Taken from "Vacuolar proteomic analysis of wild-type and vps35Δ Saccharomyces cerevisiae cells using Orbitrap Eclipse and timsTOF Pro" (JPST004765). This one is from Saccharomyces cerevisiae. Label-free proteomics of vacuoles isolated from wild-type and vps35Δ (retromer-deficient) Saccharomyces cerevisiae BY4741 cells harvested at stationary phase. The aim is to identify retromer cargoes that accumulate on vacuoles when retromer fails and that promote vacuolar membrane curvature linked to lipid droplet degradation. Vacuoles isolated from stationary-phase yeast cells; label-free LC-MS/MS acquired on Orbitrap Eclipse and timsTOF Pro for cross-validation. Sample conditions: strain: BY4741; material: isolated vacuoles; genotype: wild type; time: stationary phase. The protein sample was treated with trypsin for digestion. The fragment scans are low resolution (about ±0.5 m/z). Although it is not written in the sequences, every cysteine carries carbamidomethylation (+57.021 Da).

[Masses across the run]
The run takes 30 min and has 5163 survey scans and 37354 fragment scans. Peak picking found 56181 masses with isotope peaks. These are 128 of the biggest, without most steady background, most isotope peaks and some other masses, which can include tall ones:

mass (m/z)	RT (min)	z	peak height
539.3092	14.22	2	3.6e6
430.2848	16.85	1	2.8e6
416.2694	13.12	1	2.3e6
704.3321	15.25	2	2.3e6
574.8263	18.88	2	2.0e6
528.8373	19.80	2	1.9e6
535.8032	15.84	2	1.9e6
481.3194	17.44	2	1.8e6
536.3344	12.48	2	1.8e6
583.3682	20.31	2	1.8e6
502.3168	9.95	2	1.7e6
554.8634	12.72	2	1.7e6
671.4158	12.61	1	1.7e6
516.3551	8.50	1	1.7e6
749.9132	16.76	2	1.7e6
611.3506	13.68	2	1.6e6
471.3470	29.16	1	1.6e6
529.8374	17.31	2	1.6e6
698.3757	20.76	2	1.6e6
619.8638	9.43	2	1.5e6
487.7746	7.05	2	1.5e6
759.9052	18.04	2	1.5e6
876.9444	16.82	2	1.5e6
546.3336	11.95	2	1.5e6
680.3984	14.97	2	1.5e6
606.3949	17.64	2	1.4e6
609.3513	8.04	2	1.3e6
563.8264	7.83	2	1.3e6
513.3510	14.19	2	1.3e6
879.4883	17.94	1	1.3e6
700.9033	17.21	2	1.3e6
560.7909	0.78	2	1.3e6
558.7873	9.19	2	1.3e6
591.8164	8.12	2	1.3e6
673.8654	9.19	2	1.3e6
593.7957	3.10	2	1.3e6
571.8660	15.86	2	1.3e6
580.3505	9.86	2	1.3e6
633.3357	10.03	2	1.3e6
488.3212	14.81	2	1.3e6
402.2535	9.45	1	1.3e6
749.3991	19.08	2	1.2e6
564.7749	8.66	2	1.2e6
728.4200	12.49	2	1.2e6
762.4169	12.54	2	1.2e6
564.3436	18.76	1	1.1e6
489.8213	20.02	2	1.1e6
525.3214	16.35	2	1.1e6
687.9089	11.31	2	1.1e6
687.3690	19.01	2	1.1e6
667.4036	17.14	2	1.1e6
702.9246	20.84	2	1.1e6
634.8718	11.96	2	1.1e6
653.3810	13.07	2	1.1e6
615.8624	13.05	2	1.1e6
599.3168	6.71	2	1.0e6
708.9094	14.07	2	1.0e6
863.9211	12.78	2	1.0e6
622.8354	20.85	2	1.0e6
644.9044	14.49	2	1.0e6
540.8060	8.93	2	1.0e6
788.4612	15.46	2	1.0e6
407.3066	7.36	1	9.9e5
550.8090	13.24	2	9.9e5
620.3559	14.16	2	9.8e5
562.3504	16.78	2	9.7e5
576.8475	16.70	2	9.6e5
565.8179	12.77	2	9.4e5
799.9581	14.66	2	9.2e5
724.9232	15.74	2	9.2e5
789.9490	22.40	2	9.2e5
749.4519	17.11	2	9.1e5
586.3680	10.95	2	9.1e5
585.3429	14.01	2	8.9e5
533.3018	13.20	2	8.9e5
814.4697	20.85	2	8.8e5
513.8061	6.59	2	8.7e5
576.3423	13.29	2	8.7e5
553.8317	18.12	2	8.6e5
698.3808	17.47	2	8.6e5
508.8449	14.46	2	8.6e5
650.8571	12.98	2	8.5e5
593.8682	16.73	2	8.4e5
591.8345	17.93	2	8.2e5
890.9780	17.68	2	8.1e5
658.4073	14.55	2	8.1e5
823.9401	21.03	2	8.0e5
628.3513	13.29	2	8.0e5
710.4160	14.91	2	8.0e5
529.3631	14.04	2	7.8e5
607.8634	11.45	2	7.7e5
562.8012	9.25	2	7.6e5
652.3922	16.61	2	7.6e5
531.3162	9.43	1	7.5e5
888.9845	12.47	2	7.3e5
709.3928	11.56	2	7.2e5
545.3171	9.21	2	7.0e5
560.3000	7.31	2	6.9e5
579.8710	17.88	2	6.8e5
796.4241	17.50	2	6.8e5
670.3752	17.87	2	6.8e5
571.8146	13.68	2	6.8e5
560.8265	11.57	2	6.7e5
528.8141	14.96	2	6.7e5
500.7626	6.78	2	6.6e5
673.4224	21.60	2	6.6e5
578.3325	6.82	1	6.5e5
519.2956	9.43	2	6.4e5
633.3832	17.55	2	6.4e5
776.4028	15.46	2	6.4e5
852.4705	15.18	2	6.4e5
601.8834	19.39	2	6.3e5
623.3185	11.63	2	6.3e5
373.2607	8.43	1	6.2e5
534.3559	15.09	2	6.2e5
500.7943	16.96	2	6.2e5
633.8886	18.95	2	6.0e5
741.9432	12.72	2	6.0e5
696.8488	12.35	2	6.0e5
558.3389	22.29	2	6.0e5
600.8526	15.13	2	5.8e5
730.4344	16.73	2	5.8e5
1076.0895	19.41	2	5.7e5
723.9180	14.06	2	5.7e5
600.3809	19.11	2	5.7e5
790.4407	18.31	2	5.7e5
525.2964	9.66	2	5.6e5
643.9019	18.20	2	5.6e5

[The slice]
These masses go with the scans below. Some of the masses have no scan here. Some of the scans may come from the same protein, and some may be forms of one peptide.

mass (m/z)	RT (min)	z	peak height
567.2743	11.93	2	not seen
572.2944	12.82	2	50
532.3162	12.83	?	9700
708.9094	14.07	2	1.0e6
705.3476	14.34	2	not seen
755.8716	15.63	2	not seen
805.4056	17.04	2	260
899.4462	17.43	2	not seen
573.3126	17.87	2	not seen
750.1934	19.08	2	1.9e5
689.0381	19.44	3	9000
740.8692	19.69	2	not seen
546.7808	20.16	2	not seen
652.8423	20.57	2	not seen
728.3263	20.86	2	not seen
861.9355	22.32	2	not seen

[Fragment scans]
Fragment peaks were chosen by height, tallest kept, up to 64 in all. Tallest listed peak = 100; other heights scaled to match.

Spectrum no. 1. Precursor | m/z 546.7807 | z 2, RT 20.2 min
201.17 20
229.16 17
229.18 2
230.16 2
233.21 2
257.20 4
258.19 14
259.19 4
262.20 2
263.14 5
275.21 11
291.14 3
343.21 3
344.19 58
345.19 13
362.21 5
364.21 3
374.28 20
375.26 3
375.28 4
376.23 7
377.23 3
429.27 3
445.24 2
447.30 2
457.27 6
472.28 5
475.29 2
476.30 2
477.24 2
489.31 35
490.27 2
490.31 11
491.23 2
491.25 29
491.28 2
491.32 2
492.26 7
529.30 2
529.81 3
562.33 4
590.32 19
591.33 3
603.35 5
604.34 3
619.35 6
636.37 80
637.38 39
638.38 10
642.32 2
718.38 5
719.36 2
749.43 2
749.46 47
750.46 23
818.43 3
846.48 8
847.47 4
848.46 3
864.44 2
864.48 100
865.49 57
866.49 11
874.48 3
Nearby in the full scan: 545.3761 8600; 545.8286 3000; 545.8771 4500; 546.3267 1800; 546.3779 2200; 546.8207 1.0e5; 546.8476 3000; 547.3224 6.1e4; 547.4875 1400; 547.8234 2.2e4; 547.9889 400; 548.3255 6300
Top hit: DLDLFDVQK [0.99]
What each peak is: 201.17 -> a2, 229.16 -> b2, 257.20 -> y2-H2O, 258.19 -> y2-NH3, 275.21 -> y2, 344.19 -> b3, 374.28 -> y3, 429.27 -> a4, 457.27 -> b4, 472.28 -> y4-NH3, 489.31 -> y4, 490.27 -> y4 M+1, 604.34 -> b5, 619.35 -> y5-NH3, 636.37 -> y5, 637.38 -> y5 M+1, 719.36 -> b6, 749.46 -> y6, 750.46 -> y6 M+1, 818.43 -> b7, 846.48 -> y7-H2O, 864.48 -> y7, 865.49 -> y7 M+1

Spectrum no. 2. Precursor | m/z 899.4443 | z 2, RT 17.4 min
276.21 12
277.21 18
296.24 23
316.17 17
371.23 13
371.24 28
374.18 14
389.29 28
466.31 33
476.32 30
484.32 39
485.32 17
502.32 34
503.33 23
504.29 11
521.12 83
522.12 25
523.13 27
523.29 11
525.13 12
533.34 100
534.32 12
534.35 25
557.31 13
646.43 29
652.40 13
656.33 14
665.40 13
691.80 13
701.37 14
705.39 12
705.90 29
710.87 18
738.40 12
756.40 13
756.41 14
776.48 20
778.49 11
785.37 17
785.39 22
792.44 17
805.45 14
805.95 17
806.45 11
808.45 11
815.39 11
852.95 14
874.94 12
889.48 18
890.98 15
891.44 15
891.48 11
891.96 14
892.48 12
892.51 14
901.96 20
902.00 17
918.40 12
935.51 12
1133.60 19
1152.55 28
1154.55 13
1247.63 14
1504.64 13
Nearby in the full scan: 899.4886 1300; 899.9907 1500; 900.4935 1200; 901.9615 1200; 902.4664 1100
Top hit: STVTLYDNEEIGSLTR [0.95]
What each peak is: 276.21 -> y2, 371.23 -> b4-H2O, 389.29 -> y3 or b4, 476.32 -> y4, 484.32 -> b5-H2O, 485.32 -> b5-H2O M+1, 502.32 -> b5, 533.34 -> y5, 534.32 -> y5 M+1, 646.43 -> y6, 665.40 -> b6, 705.39 -> y12(2+), 805.45 -> y14(2+), 1133.60 -> y10, 1152.55 -> b10, 1247.63 -> b11-H2O

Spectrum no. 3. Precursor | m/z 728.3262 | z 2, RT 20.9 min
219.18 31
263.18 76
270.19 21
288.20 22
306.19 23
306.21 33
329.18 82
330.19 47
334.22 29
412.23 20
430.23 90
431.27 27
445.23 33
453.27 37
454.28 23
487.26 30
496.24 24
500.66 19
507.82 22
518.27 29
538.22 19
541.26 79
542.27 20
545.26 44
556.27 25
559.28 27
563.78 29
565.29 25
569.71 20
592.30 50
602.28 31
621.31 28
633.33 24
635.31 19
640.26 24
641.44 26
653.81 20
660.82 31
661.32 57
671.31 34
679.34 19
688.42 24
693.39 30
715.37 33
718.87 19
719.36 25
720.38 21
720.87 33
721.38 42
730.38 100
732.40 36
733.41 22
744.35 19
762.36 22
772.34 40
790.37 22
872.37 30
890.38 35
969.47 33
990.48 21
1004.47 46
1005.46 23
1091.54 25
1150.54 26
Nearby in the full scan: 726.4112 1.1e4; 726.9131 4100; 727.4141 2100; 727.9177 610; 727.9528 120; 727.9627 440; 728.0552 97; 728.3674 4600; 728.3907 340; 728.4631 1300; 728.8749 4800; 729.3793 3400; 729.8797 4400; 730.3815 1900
Top hit: DVNTEESDLFSTV [0.99]
What each peak is: 219.18 -> y2, 288.20 -> y3-H2O, 306.21 -> y3, 329.18 -> b3, 412.23 -> b4-H2O, 430.23 -> b4, 431.27 -> b4 M+1, 453.27 -> y4, 541.26 -> b5-H2O, 559.28 -> b5, 671.31 -> b6-NH3, 688.42 -> b6, 719.36 -> precursor-H2O(2+), 872.37 -> b8-H2O, 890.38 -> b8, 1150.54 -> b10

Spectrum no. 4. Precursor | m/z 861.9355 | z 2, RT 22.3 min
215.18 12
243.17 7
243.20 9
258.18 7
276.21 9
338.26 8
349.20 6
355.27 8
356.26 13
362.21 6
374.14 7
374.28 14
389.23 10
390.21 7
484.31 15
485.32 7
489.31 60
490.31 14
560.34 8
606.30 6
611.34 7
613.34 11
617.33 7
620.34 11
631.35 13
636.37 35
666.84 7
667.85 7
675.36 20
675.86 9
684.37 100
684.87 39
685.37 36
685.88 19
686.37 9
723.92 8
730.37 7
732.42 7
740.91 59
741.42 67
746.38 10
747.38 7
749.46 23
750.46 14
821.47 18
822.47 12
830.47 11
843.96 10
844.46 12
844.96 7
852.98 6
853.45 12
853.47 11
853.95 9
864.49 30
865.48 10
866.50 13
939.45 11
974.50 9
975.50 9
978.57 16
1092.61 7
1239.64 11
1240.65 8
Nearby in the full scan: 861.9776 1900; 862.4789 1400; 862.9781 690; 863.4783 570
Relative to scan 1, the neutral mass is about 630.31 Da heavier. Shared peaks include scan 1's y3, y4, y5, y6 and y7. Moved by the same mass: scan 1's b3 to 974.50 (b8 here).
Top hit: ELIQM(ox)DLDLFDVQK [0.99]
What each peak is: 215.18 -> a2, 243.20 -> b2, 258.18 -> y2-NH3, 338.26 -> b3-H2O, 356.26 -> b3, 374.28 -> y3, 484.31 -> b4, 489.31 -> y4, 490.31 -> y4 M+1, 611.34 -> y10-H2O(2+), 613.34 -> b5-H2O, 620.34 -> y10(2+), 631.35 -> b5, 636.37 -> y5, 684.37 -> y11(2+), 732.42 -> y6-NH3, 740.91 -> y12(2+), 746.38 -> b6, 749.46 -> y6, 750.46 -> y6 M+1, 852.98 -> precursor-H2O(2+), 864.49 -> y7, 865.48 -> y7 M+1, 974.50 -> b8, 1092.61 -> y9, 1239.64 -> y10, 1240.65 -> y10 M+1

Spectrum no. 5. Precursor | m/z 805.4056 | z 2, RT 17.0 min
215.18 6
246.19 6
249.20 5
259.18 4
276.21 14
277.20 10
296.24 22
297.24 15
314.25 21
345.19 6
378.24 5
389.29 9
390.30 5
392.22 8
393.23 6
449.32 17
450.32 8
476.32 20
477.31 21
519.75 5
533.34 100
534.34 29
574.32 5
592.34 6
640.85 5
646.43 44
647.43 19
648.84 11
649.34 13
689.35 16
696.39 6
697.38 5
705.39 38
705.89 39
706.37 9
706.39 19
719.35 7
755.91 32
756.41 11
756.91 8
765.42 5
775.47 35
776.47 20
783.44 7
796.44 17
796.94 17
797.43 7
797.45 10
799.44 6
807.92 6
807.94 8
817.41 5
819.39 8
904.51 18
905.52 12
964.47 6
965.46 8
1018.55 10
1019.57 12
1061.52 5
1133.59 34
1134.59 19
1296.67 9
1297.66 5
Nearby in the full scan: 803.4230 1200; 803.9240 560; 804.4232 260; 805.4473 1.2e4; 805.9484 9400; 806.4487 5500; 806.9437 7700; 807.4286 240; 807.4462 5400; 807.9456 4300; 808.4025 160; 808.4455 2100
Relative to scan 2, the neutral mass is about 188.08 Da lighter. The peaks in common include scan 2's y2, y4, y5, y6, y10 and y12(2+). Shifted by that mass: that scan's b5 to 314.25 (b3 here), b6 to 477.31 (b4 here), b10 to 964.47 (b8 here).
Top hit: VTLYDNEEIGSLTR [0.99]
What each peak is: 259.18 -> y2-NH3, 276.21 -> y2, 296.24 -> b3-H2O, 314.25 -> b3, 389.29 -> y3, 449.32 -> a4, 476.32 -> y4, 477.31 -> b4, 533.34 -> y5, 534.34 -> y5 M+1, 574.32 -> b5-H2O, 592.34 -> b5, 646.43 -> y6, 647.43 -> y6 M+1, 648.84 -> y11(2+), 689.35 -> b6-NH3, 696.39 -> y12-H2O(2+), 705.39 -> y12(2+), 706.39 -> b6, 755.91 -> y13(2+), 775.47 -> y7, 776.47 -> y7 M+1, 796.44 -> precursor-H2O(2+), 817.41 -> b7-H2O, 904.51 -> y8, 905.52 -> y8 M+1, 964.47 -> b8, 1018.55 -> y9, 1133.59 -> y10, 1134.59 -> b10, 1296.67 -> y11, 1297.66 -> y11 M+1

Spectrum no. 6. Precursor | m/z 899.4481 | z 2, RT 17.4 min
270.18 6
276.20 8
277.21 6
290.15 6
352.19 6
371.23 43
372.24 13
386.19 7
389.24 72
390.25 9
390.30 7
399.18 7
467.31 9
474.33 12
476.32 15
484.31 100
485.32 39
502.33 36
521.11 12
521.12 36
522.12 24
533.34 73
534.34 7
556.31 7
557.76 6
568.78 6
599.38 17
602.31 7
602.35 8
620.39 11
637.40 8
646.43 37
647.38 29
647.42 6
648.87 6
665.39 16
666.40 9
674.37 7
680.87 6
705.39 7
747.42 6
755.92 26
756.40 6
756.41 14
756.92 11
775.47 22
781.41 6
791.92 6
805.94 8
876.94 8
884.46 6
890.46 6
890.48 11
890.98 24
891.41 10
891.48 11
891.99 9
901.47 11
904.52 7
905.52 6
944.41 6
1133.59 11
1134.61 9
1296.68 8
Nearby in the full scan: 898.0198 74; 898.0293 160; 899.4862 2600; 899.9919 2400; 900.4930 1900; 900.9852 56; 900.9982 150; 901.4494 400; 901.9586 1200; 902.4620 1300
The same precursor as scan 2 and at about the same time. Recurring here: that scan's b5, b6, y2, y4, y5, y6, y10 and y12(2+).
Top hit: STVTLYDNEEIGSLTR [0.99]
What each peak is: 270.18 -> b3-H2O, 276.20 -> y2, 371.23 -> b4-H2O, 389.24 -> y3 or b4, 474.33 -> a5, 476.32 -> y4, 484.31 -> b5-H2O, 485.32 -> b5-H2O M+1, 502.33 -> b5, 533.34 -> y5, 534.34 -> y5 M+1, 637.40 -> a6, 646.43 -> y6, 648.87 -> y11(2+), 665.39 -> b6, 666.40 -> b6 M+1, 705.39 -> y12(2+), 755.92 -> y13(2+), 775.47 -> y7, 890.48 -> precursor-H2O(2+), 904.52 -> y8, 1133.59 -> y10, 1134.61 -> y10 M+1, 1296.68 -> y11

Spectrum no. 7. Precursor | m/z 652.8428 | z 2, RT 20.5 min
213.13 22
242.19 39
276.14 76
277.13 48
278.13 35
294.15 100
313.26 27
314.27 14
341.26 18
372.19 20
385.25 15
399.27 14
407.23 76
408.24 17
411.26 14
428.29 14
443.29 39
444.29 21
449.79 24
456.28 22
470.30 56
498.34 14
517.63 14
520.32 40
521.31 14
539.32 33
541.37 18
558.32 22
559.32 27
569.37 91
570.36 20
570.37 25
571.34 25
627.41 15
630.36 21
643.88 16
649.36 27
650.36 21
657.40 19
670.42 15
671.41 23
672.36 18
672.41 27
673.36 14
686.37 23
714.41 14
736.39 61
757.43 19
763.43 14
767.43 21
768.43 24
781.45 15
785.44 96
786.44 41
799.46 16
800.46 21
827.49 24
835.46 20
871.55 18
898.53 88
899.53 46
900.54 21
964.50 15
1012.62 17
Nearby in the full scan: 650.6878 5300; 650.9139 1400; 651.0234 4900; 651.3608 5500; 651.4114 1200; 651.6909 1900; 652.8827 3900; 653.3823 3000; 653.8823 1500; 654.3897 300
Top hit: LAGVEVSELIQM(ox) [0.99]
What each peak is: 242.19 -> b3, 276.14 -> y2-H2O, 294.15 -> y2, 313.26 -> a4, 341.26 -> b4, 407.23 -> y3, 408.24 -> y3 M+1, 470.30 -> b5, 520.32 -> y4, 521.31 -> y4 M+1, 541.37 -> a6, 569.37 -> b6, 570.36 -> b6 M+1, 643.88 -> precursor-H2O(2+), 649.36 -> y5, 736.39 -> y6, 767.43 -> b8-H2O, 785.44 -> b8, 786.44 -> b8 M+1, 835.46 -> y7, 898.53 -> b9, 899.53 -> b9 M+1, 964.50 -> y8

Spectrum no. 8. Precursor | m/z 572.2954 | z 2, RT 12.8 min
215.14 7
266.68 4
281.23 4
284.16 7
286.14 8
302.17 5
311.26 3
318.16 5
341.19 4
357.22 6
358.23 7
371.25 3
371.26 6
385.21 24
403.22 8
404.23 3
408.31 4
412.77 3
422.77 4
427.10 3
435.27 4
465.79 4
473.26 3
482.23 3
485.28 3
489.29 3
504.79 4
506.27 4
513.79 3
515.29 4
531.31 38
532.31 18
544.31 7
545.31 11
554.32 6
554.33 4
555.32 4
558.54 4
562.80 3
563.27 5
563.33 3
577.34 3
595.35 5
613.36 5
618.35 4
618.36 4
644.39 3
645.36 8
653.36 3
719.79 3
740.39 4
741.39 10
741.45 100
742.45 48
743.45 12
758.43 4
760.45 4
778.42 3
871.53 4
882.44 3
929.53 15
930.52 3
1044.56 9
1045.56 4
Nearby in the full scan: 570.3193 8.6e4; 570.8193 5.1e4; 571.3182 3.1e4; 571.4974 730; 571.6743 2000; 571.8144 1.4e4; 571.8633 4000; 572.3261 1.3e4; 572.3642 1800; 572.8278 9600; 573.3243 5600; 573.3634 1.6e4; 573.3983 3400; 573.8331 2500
Top hit: VDSTPLPVCR [0.99]
What each peak is: 215.14 -> b2, 284.16 -> b3-H2O, 302.17 -> b3, 318.16 -> y2-NH3, 371.26 -> y6(2+), 385.21 -> b4-H2O, 403.22 -> b4, 482.23 -> b5-H2O, 531.31 -> y4, 595.35 -> b6-H2O, 613.36 -> b6, 644.39 -> y5, 741.45 -> y6, 742.45 -> y6 M+1, 929.53 -> y8, 930.52 -> y8 M+1, 1044.56 -> y9, 1045.56 -> y9 M+1

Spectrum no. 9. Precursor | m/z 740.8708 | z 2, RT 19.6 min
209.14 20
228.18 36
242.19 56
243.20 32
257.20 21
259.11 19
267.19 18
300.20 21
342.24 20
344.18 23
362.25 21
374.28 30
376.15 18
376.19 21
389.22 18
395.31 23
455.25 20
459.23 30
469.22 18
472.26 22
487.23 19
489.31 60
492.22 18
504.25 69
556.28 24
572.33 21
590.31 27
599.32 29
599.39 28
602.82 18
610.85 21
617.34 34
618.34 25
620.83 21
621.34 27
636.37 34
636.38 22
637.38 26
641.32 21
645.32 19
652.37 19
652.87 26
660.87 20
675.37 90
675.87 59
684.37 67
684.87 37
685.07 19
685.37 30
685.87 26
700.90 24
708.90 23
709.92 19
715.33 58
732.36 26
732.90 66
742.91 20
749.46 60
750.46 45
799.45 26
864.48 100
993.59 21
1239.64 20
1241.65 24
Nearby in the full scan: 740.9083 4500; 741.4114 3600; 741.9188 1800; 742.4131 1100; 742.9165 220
Compared with scan 4, the neutral mass is about 242.13 Da lighter. Recurring here: scan 4's y3, y4, y5, y6, y7, y10 and y11(2+). Moved by the same mass: scan 4's b4 to 242.19 (b2 here), b5 to 389.22 (b3 here), b6 to 504.25 (b4 here).
Top hit: IQM(ox)DLDLFDVQK [0.99]
What each peak is: 242.19 -> b2, 257.20 -> y2-H2O, 374.28 -> y3, 389.22 -> b3, 472.26 -> y4-NH3, 487.23 -> b4-NH3, 489.31 -> y4, 504.25 -> b4, 599.32 -> b5-H2O, 617.34 -> b5, 636.37 -> y5, 684.37 -> y11(2+), 715.33 -> b6-NH3, 749.46 -> y6, 864.48 -> y7, 1239.64 -> y10

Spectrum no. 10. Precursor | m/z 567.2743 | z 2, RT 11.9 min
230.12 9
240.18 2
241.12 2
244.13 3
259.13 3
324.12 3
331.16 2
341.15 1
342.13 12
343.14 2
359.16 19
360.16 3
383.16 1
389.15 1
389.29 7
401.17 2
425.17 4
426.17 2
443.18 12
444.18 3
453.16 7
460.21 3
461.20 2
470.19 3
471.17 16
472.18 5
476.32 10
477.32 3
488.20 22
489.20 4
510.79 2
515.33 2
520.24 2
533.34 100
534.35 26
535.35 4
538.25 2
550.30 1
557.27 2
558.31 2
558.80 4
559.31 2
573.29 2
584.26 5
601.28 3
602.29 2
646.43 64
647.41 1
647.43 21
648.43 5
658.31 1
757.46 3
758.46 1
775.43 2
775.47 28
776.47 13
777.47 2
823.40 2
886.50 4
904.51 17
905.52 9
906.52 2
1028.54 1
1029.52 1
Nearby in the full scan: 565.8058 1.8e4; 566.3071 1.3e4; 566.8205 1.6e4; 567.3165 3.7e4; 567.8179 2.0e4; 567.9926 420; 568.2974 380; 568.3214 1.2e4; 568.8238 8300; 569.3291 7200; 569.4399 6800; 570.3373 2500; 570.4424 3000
Against scan 5, this peptide measures about 476.26 Da lighter. The peaks in common include that scan's y3, y4, y5, y6, y7 and y8. Moved by the same mass: that scan's b6 to 230.12 (b2 here), b8 to 488.20 (b4 here), b10 to 658.31 (b6 here).
Top hit: DNEEIGSLTR [0.99]
What each peak is: 230.12 -> b2, 259.13 -> y2-NH3, 342.13 -> b3-NH3, 359.16 -> b3, 360.16 -> b3 M+1, 389.29 -> y3, 460.21 -> a4, 470.19 -> b4-H2O, 471.17 -> b4-NH3, 472.18 -> b4-NH3 M+1, 476.32 -> y4, 477.32 -> y4 M+1, 488.20 -> b4, 489.20 -> b4 M+1, 533.34 -> y5, 534.35 -> y5 M+1, 558.31 -> precursor-H2O(2+), 573.29 -> a5, 584.26 -> b5-NH3, 601.28 -> b5, 602.29 -> b5 M+1, 646.43 -> y6, 647.41 -> y6 M+1, 658.31 -> b6, 757.46 -> y7-H2O, 775.47 -> y7, 776.47 -> y7 M+1, 886.50 -> y8-H2O, 904.51 -> y8, 905.52 -> y8 M+1

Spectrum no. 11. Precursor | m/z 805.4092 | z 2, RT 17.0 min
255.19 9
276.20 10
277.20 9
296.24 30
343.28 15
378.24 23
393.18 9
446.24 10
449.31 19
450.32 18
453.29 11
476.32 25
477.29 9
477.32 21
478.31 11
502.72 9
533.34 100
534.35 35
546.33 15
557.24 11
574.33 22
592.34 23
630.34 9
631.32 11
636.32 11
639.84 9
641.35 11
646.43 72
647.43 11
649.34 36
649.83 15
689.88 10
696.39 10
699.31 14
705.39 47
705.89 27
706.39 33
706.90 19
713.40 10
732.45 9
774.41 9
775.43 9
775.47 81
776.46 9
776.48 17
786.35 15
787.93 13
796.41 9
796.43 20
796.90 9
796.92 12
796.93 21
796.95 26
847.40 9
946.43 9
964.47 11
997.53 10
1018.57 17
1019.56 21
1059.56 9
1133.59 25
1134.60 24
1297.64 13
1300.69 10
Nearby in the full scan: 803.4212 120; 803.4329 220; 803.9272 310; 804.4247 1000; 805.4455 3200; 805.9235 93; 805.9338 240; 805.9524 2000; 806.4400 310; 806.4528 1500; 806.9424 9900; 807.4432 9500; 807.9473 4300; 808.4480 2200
The same precursor as scan 5 and at about the same time. Recurring here: scan 5's y2, y4, y5, y6, y7, y9, y10 and y12(2+).
Top hit: VTLYDNEEIGSLTR [0.99]
What each peak is: 276.20 -> y2, 296.24 -> b3-H2O, 449.31 -> a4, 476.32 -> y4, 477.32 -> b4, 533.34 -> y5, 534.35 -> y5 M+1, 574.33 -> b5-H2O, 592.34 -> b5, 646.43 -> y6, 647.43 -> y6 M+1, 705.39 -> y12(2+), 775.47 -> y7, 776.46 -> y7 M+1, 796.43 -> precursor-H2O(2+), 946.43 -> b8-H2O, 964.47 -> b8, 1018.57 -> y9, 1059.56 -> b9-H2O, 1133.59 -> y10

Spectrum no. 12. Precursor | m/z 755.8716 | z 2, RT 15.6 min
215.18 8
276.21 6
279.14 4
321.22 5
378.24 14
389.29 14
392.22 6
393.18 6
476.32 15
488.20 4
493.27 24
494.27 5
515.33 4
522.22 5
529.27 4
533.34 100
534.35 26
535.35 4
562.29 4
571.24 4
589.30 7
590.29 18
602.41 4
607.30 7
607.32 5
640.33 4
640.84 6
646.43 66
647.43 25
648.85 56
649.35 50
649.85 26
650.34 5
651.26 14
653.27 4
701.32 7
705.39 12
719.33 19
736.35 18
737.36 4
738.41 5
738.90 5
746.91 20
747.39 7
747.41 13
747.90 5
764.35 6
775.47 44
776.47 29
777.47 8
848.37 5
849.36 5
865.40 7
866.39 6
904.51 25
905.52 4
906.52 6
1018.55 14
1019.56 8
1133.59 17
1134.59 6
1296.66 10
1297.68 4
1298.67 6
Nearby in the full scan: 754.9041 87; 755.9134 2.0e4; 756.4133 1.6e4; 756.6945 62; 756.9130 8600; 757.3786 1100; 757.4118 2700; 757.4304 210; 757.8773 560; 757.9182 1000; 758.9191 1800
Compared with scan 5, the neutral mass is about 99.07 Da lighter. Recurring here: scan 5's y6, y7, y8, y9, y10, y11, y11(2+) and y12(2+). Shifted by that mass: that scan's b3 to 215.18 (b2 here), b4 to 378.24 (b3 here), b5 to 493.27 (b4 here), b6 to 607.30 (b5 here), b8 to 865.40 (b7 here).
Top hit: TLYDNEEIGSLTR [0.99]
What each peak is: 215.18 -> b2, 276.21 -> y2, 378.24 -> b3, 389.29 -> y3, 476.32 -> y4, 493.27 -> b4, 494.27 -> b4 M+1, 515.33 -> y5-H2O, 533.34 -> y5, 534.35 -> y5 M+1, 589.30 -> b5-H2O, 590.29 -> b5-NH3, 607.30 -> b5, 646.43 -> y6, 647.43 -> y6 M+1, 648.85 -> y11(2+), 705.39 -> y12(2+), 719.33 -> b6-NH3, 736.35 -> b6, 737.36 -> b6 M+1, 746.91 -> precursor-H2O(2+), 775.47 -> y7, 848.37 -> b7-NH3, 865.40 -> b7, 904.51 -> y8, 905.52 -> y8 M+1, 1018.55 -> y9, 1019.56 -> y9 M+1, 1133.59 -> y10, 1134.59 -> y10 M+1, 1296.66 -> y11, 1297.68 -> y11 M+1

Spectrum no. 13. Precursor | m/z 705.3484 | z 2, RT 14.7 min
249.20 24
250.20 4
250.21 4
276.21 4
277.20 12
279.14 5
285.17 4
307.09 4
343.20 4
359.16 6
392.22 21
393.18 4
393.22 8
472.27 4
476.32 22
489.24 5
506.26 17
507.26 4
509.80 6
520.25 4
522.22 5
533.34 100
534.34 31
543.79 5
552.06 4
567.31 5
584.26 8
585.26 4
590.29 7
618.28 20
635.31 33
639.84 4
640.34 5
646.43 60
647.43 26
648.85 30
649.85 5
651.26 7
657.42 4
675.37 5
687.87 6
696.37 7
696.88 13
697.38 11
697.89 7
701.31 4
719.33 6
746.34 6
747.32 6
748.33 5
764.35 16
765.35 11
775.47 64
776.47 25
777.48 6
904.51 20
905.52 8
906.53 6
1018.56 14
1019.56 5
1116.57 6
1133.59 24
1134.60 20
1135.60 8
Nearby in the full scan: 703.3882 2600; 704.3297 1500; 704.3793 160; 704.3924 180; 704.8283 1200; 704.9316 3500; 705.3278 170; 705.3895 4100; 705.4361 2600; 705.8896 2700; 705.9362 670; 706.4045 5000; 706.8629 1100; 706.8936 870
Compared with scan 12, the neutral mass is about 101.05 Da lighter. The peaks in common include scan 12's y4, y5, y6, y7, y8, y9, y10 and y11(2+). Shifted by that mass: scan 12's b3 to 277.20 (b2 here), b4 to 392.22 (b3 here), b5 to 506.26 (b4 here), b6 to 635.31 (b5 here), b7 to 764.35 (b6 here).
Top hit: LYDNEEIGSLTR [0.99]
What each peak is: 249.20 -> a2, 276.21 -> y2, 277.20 -> b2, 392.22 -> b3, 393.18 -> b3 M+1, 476.32 -> y4, 489.24 -> b4-NH3, 506.26 -> b4, 507.26 -> b4 M+1, 509.80 -> y9(2+), 533.34 -> y5, 534.34 -> y5 M+1, 567.31 -> y10(2+), 618.28 -> b5-NH3, 635.31 -> b5, 646.43 -> y6, 647.43 -> y6 M+1, 648.85 -> y11(2+), 696.37 -> precursor-H2O(2+), 746.34 -> b6-H2O, 764.35 -> b6, 775.47 -> y7, 776.47 -> y7 M+1, 904.51 -> y8, 905.52 -> y8 M+1, 1018.56 -> y9, 1019.56 -> y9 M+1, 1133.59 -> y10, 1134.60 -> b10, 1135.60 -> b10 M+1

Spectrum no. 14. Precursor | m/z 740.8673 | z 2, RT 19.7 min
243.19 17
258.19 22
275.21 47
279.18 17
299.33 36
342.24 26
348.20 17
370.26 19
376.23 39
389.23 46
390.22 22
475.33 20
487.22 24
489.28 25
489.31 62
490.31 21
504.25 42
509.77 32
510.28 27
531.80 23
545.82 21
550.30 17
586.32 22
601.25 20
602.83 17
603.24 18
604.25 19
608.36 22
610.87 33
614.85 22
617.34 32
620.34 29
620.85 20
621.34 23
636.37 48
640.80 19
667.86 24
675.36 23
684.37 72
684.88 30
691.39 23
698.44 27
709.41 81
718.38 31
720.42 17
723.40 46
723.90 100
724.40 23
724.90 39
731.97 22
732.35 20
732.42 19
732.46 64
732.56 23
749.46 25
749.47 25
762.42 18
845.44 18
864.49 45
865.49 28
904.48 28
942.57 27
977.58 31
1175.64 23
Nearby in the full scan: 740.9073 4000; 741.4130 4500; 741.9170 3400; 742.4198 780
Same precursor as scan 9 and at about the same time. Shared peaks include scan 9's b3, b4, b5, y4, y5, y6, y7 and y11(2+).
Top hit: IQM(ox)DLDLFDVQK [0.99]
What each peak is: 258.19 -> y2-NH3, 275.21 -> y2, 389.23 -> b3, 487.22 -> b4-NH3, 489.31 -> y4, 490.31 -> y4 M+1, 504.25 -> b4, 617.34 -> b5, 620.34 -> y10(2+), 636.37 -> y5, 684.37 -> y11(2+), 731.97 -> precursor-H2O(2+), 749.46 -> y6, 845.44 -> b7, 864.49 -> y7, 865.49 -> y7 M+1, 977.58 -> y8

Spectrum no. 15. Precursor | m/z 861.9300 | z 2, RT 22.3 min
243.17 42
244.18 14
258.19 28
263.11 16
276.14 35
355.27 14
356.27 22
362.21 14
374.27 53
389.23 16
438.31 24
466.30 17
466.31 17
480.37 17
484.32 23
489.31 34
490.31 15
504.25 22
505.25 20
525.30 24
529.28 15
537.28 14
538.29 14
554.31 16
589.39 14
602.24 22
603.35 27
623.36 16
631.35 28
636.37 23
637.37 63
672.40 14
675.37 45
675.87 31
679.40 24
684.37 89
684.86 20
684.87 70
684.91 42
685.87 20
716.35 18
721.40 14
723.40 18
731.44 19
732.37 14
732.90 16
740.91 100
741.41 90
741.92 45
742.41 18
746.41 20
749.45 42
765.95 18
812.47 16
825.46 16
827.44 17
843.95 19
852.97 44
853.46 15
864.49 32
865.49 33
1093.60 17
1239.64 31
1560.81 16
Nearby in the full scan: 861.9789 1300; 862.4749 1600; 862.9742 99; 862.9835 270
Same precursor as scan 4 and at about the same time. The peaks in common include scan 4's y3, y4, y5, y6, y7, y10, y11(2+) and y12(2+).
Top hit: ELIQM(ox)DLDLFDVQK [0.99]
What each peak is: 243.17 -> b2, 258.19 -> y2-NH3, 356.27 -> b3, 374.27 -> y3, 466.30 -> b4-H2O, 484.32 -> b4, 489.31 -> y4, 490.31 -> y4 M+1, 603.35 -> a5, 631.35 -> b5, 636.37 -> y5, 684.37 -> y11(2+), 731.44 -> y6-H2O, 740.91 -> y12(2+), 746.41 -> b6, 749.45 -> y6, 852.97 -> precursor-H2O(2+), 864.49 -> y7, 1239.64 -> y10

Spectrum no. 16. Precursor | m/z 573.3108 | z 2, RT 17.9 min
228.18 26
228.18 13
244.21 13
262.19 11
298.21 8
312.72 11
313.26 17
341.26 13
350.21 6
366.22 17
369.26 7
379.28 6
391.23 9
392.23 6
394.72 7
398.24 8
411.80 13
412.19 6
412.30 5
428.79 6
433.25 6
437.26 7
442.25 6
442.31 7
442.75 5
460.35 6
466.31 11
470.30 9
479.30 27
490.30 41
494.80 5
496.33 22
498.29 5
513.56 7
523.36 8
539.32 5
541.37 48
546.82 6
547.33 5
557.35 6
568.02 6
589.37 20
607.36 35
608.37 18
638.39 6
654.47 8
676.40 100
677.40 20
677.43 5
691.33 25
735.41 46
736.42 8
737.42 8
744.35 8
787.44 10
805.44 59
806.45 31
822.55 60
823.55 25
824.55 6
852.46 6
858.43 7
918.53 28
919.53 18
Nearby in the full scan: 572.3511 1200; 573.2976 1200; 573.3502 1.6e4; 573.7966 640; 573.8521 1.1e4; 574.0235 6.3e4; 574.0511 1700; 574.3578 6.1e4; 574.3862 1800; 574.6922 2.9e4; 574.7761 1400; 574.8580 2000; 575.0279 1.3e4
Top hit: GGLLESVVERS [0.99]
What each peak is: 228.18 -> b3, 244.21 -> y2-H2O, 262.19 -> y2, 313.26 -> a4, 341.26 -> b4, 391.23 -> y3, 442.31 -> a5, 470.30 -> b5, 490.30 -> y4, 539.32 -> b6-H2O, 557.35 -> b6, 589.37 -> y5, 638.39 -> b7-H2O, 676.40 -> y6, 677.40 -> y6 M+1, 737.42 -> b8-H2O, 787.44 -> y7-H2O, 805.44 -> y7, 806.45 -> y7 M+1, 918.53 -> y8, 919.53 -> y8 M+1

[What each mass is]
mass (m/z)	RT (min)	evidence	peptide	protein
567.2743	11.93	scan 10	DNEEIGSLTR	APE1
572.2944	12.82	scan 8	VDSTPLPVCR	APE1
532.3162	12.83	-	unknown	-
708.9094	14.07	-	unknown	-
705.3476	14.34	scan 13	LYDNEEIGSLTR	APE1
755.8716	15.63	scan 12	TLYDNEEIGSLTR	APE1
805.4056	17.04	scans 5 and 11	VTLYDNEEIGSLTR	APE1
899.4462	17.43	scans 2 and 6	STVTLYDNEEIGSLTR	APE1
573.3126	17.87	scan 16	GGLLESVVERS	APE1
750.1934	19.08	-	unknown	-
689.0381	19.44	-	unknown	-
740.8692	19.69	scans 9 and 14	IQM(ox)DLDLFDVQK	APE1
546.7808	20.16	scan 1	DLDLFDVQK	APE1
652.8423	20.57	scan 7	LAGVEVSELIQM(ox)	APE1
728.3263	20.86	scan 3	DVNTEESDLFSTV	APE1
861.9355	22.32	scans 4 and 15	ELIQM(ox)DLDLFDVQK	APE1

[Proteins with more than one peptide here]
- Scans 1, 2, 3, 4, 5, 6, 7, 8, 9, 10, 11, 12, 13, 14, 15 and 16: 12 peptides of Vacuolar aminopeptidase 1 (APE1, P14904). These scans cover residues 194-203, 266-286, 321-346 and 351-361 of its 514 residues.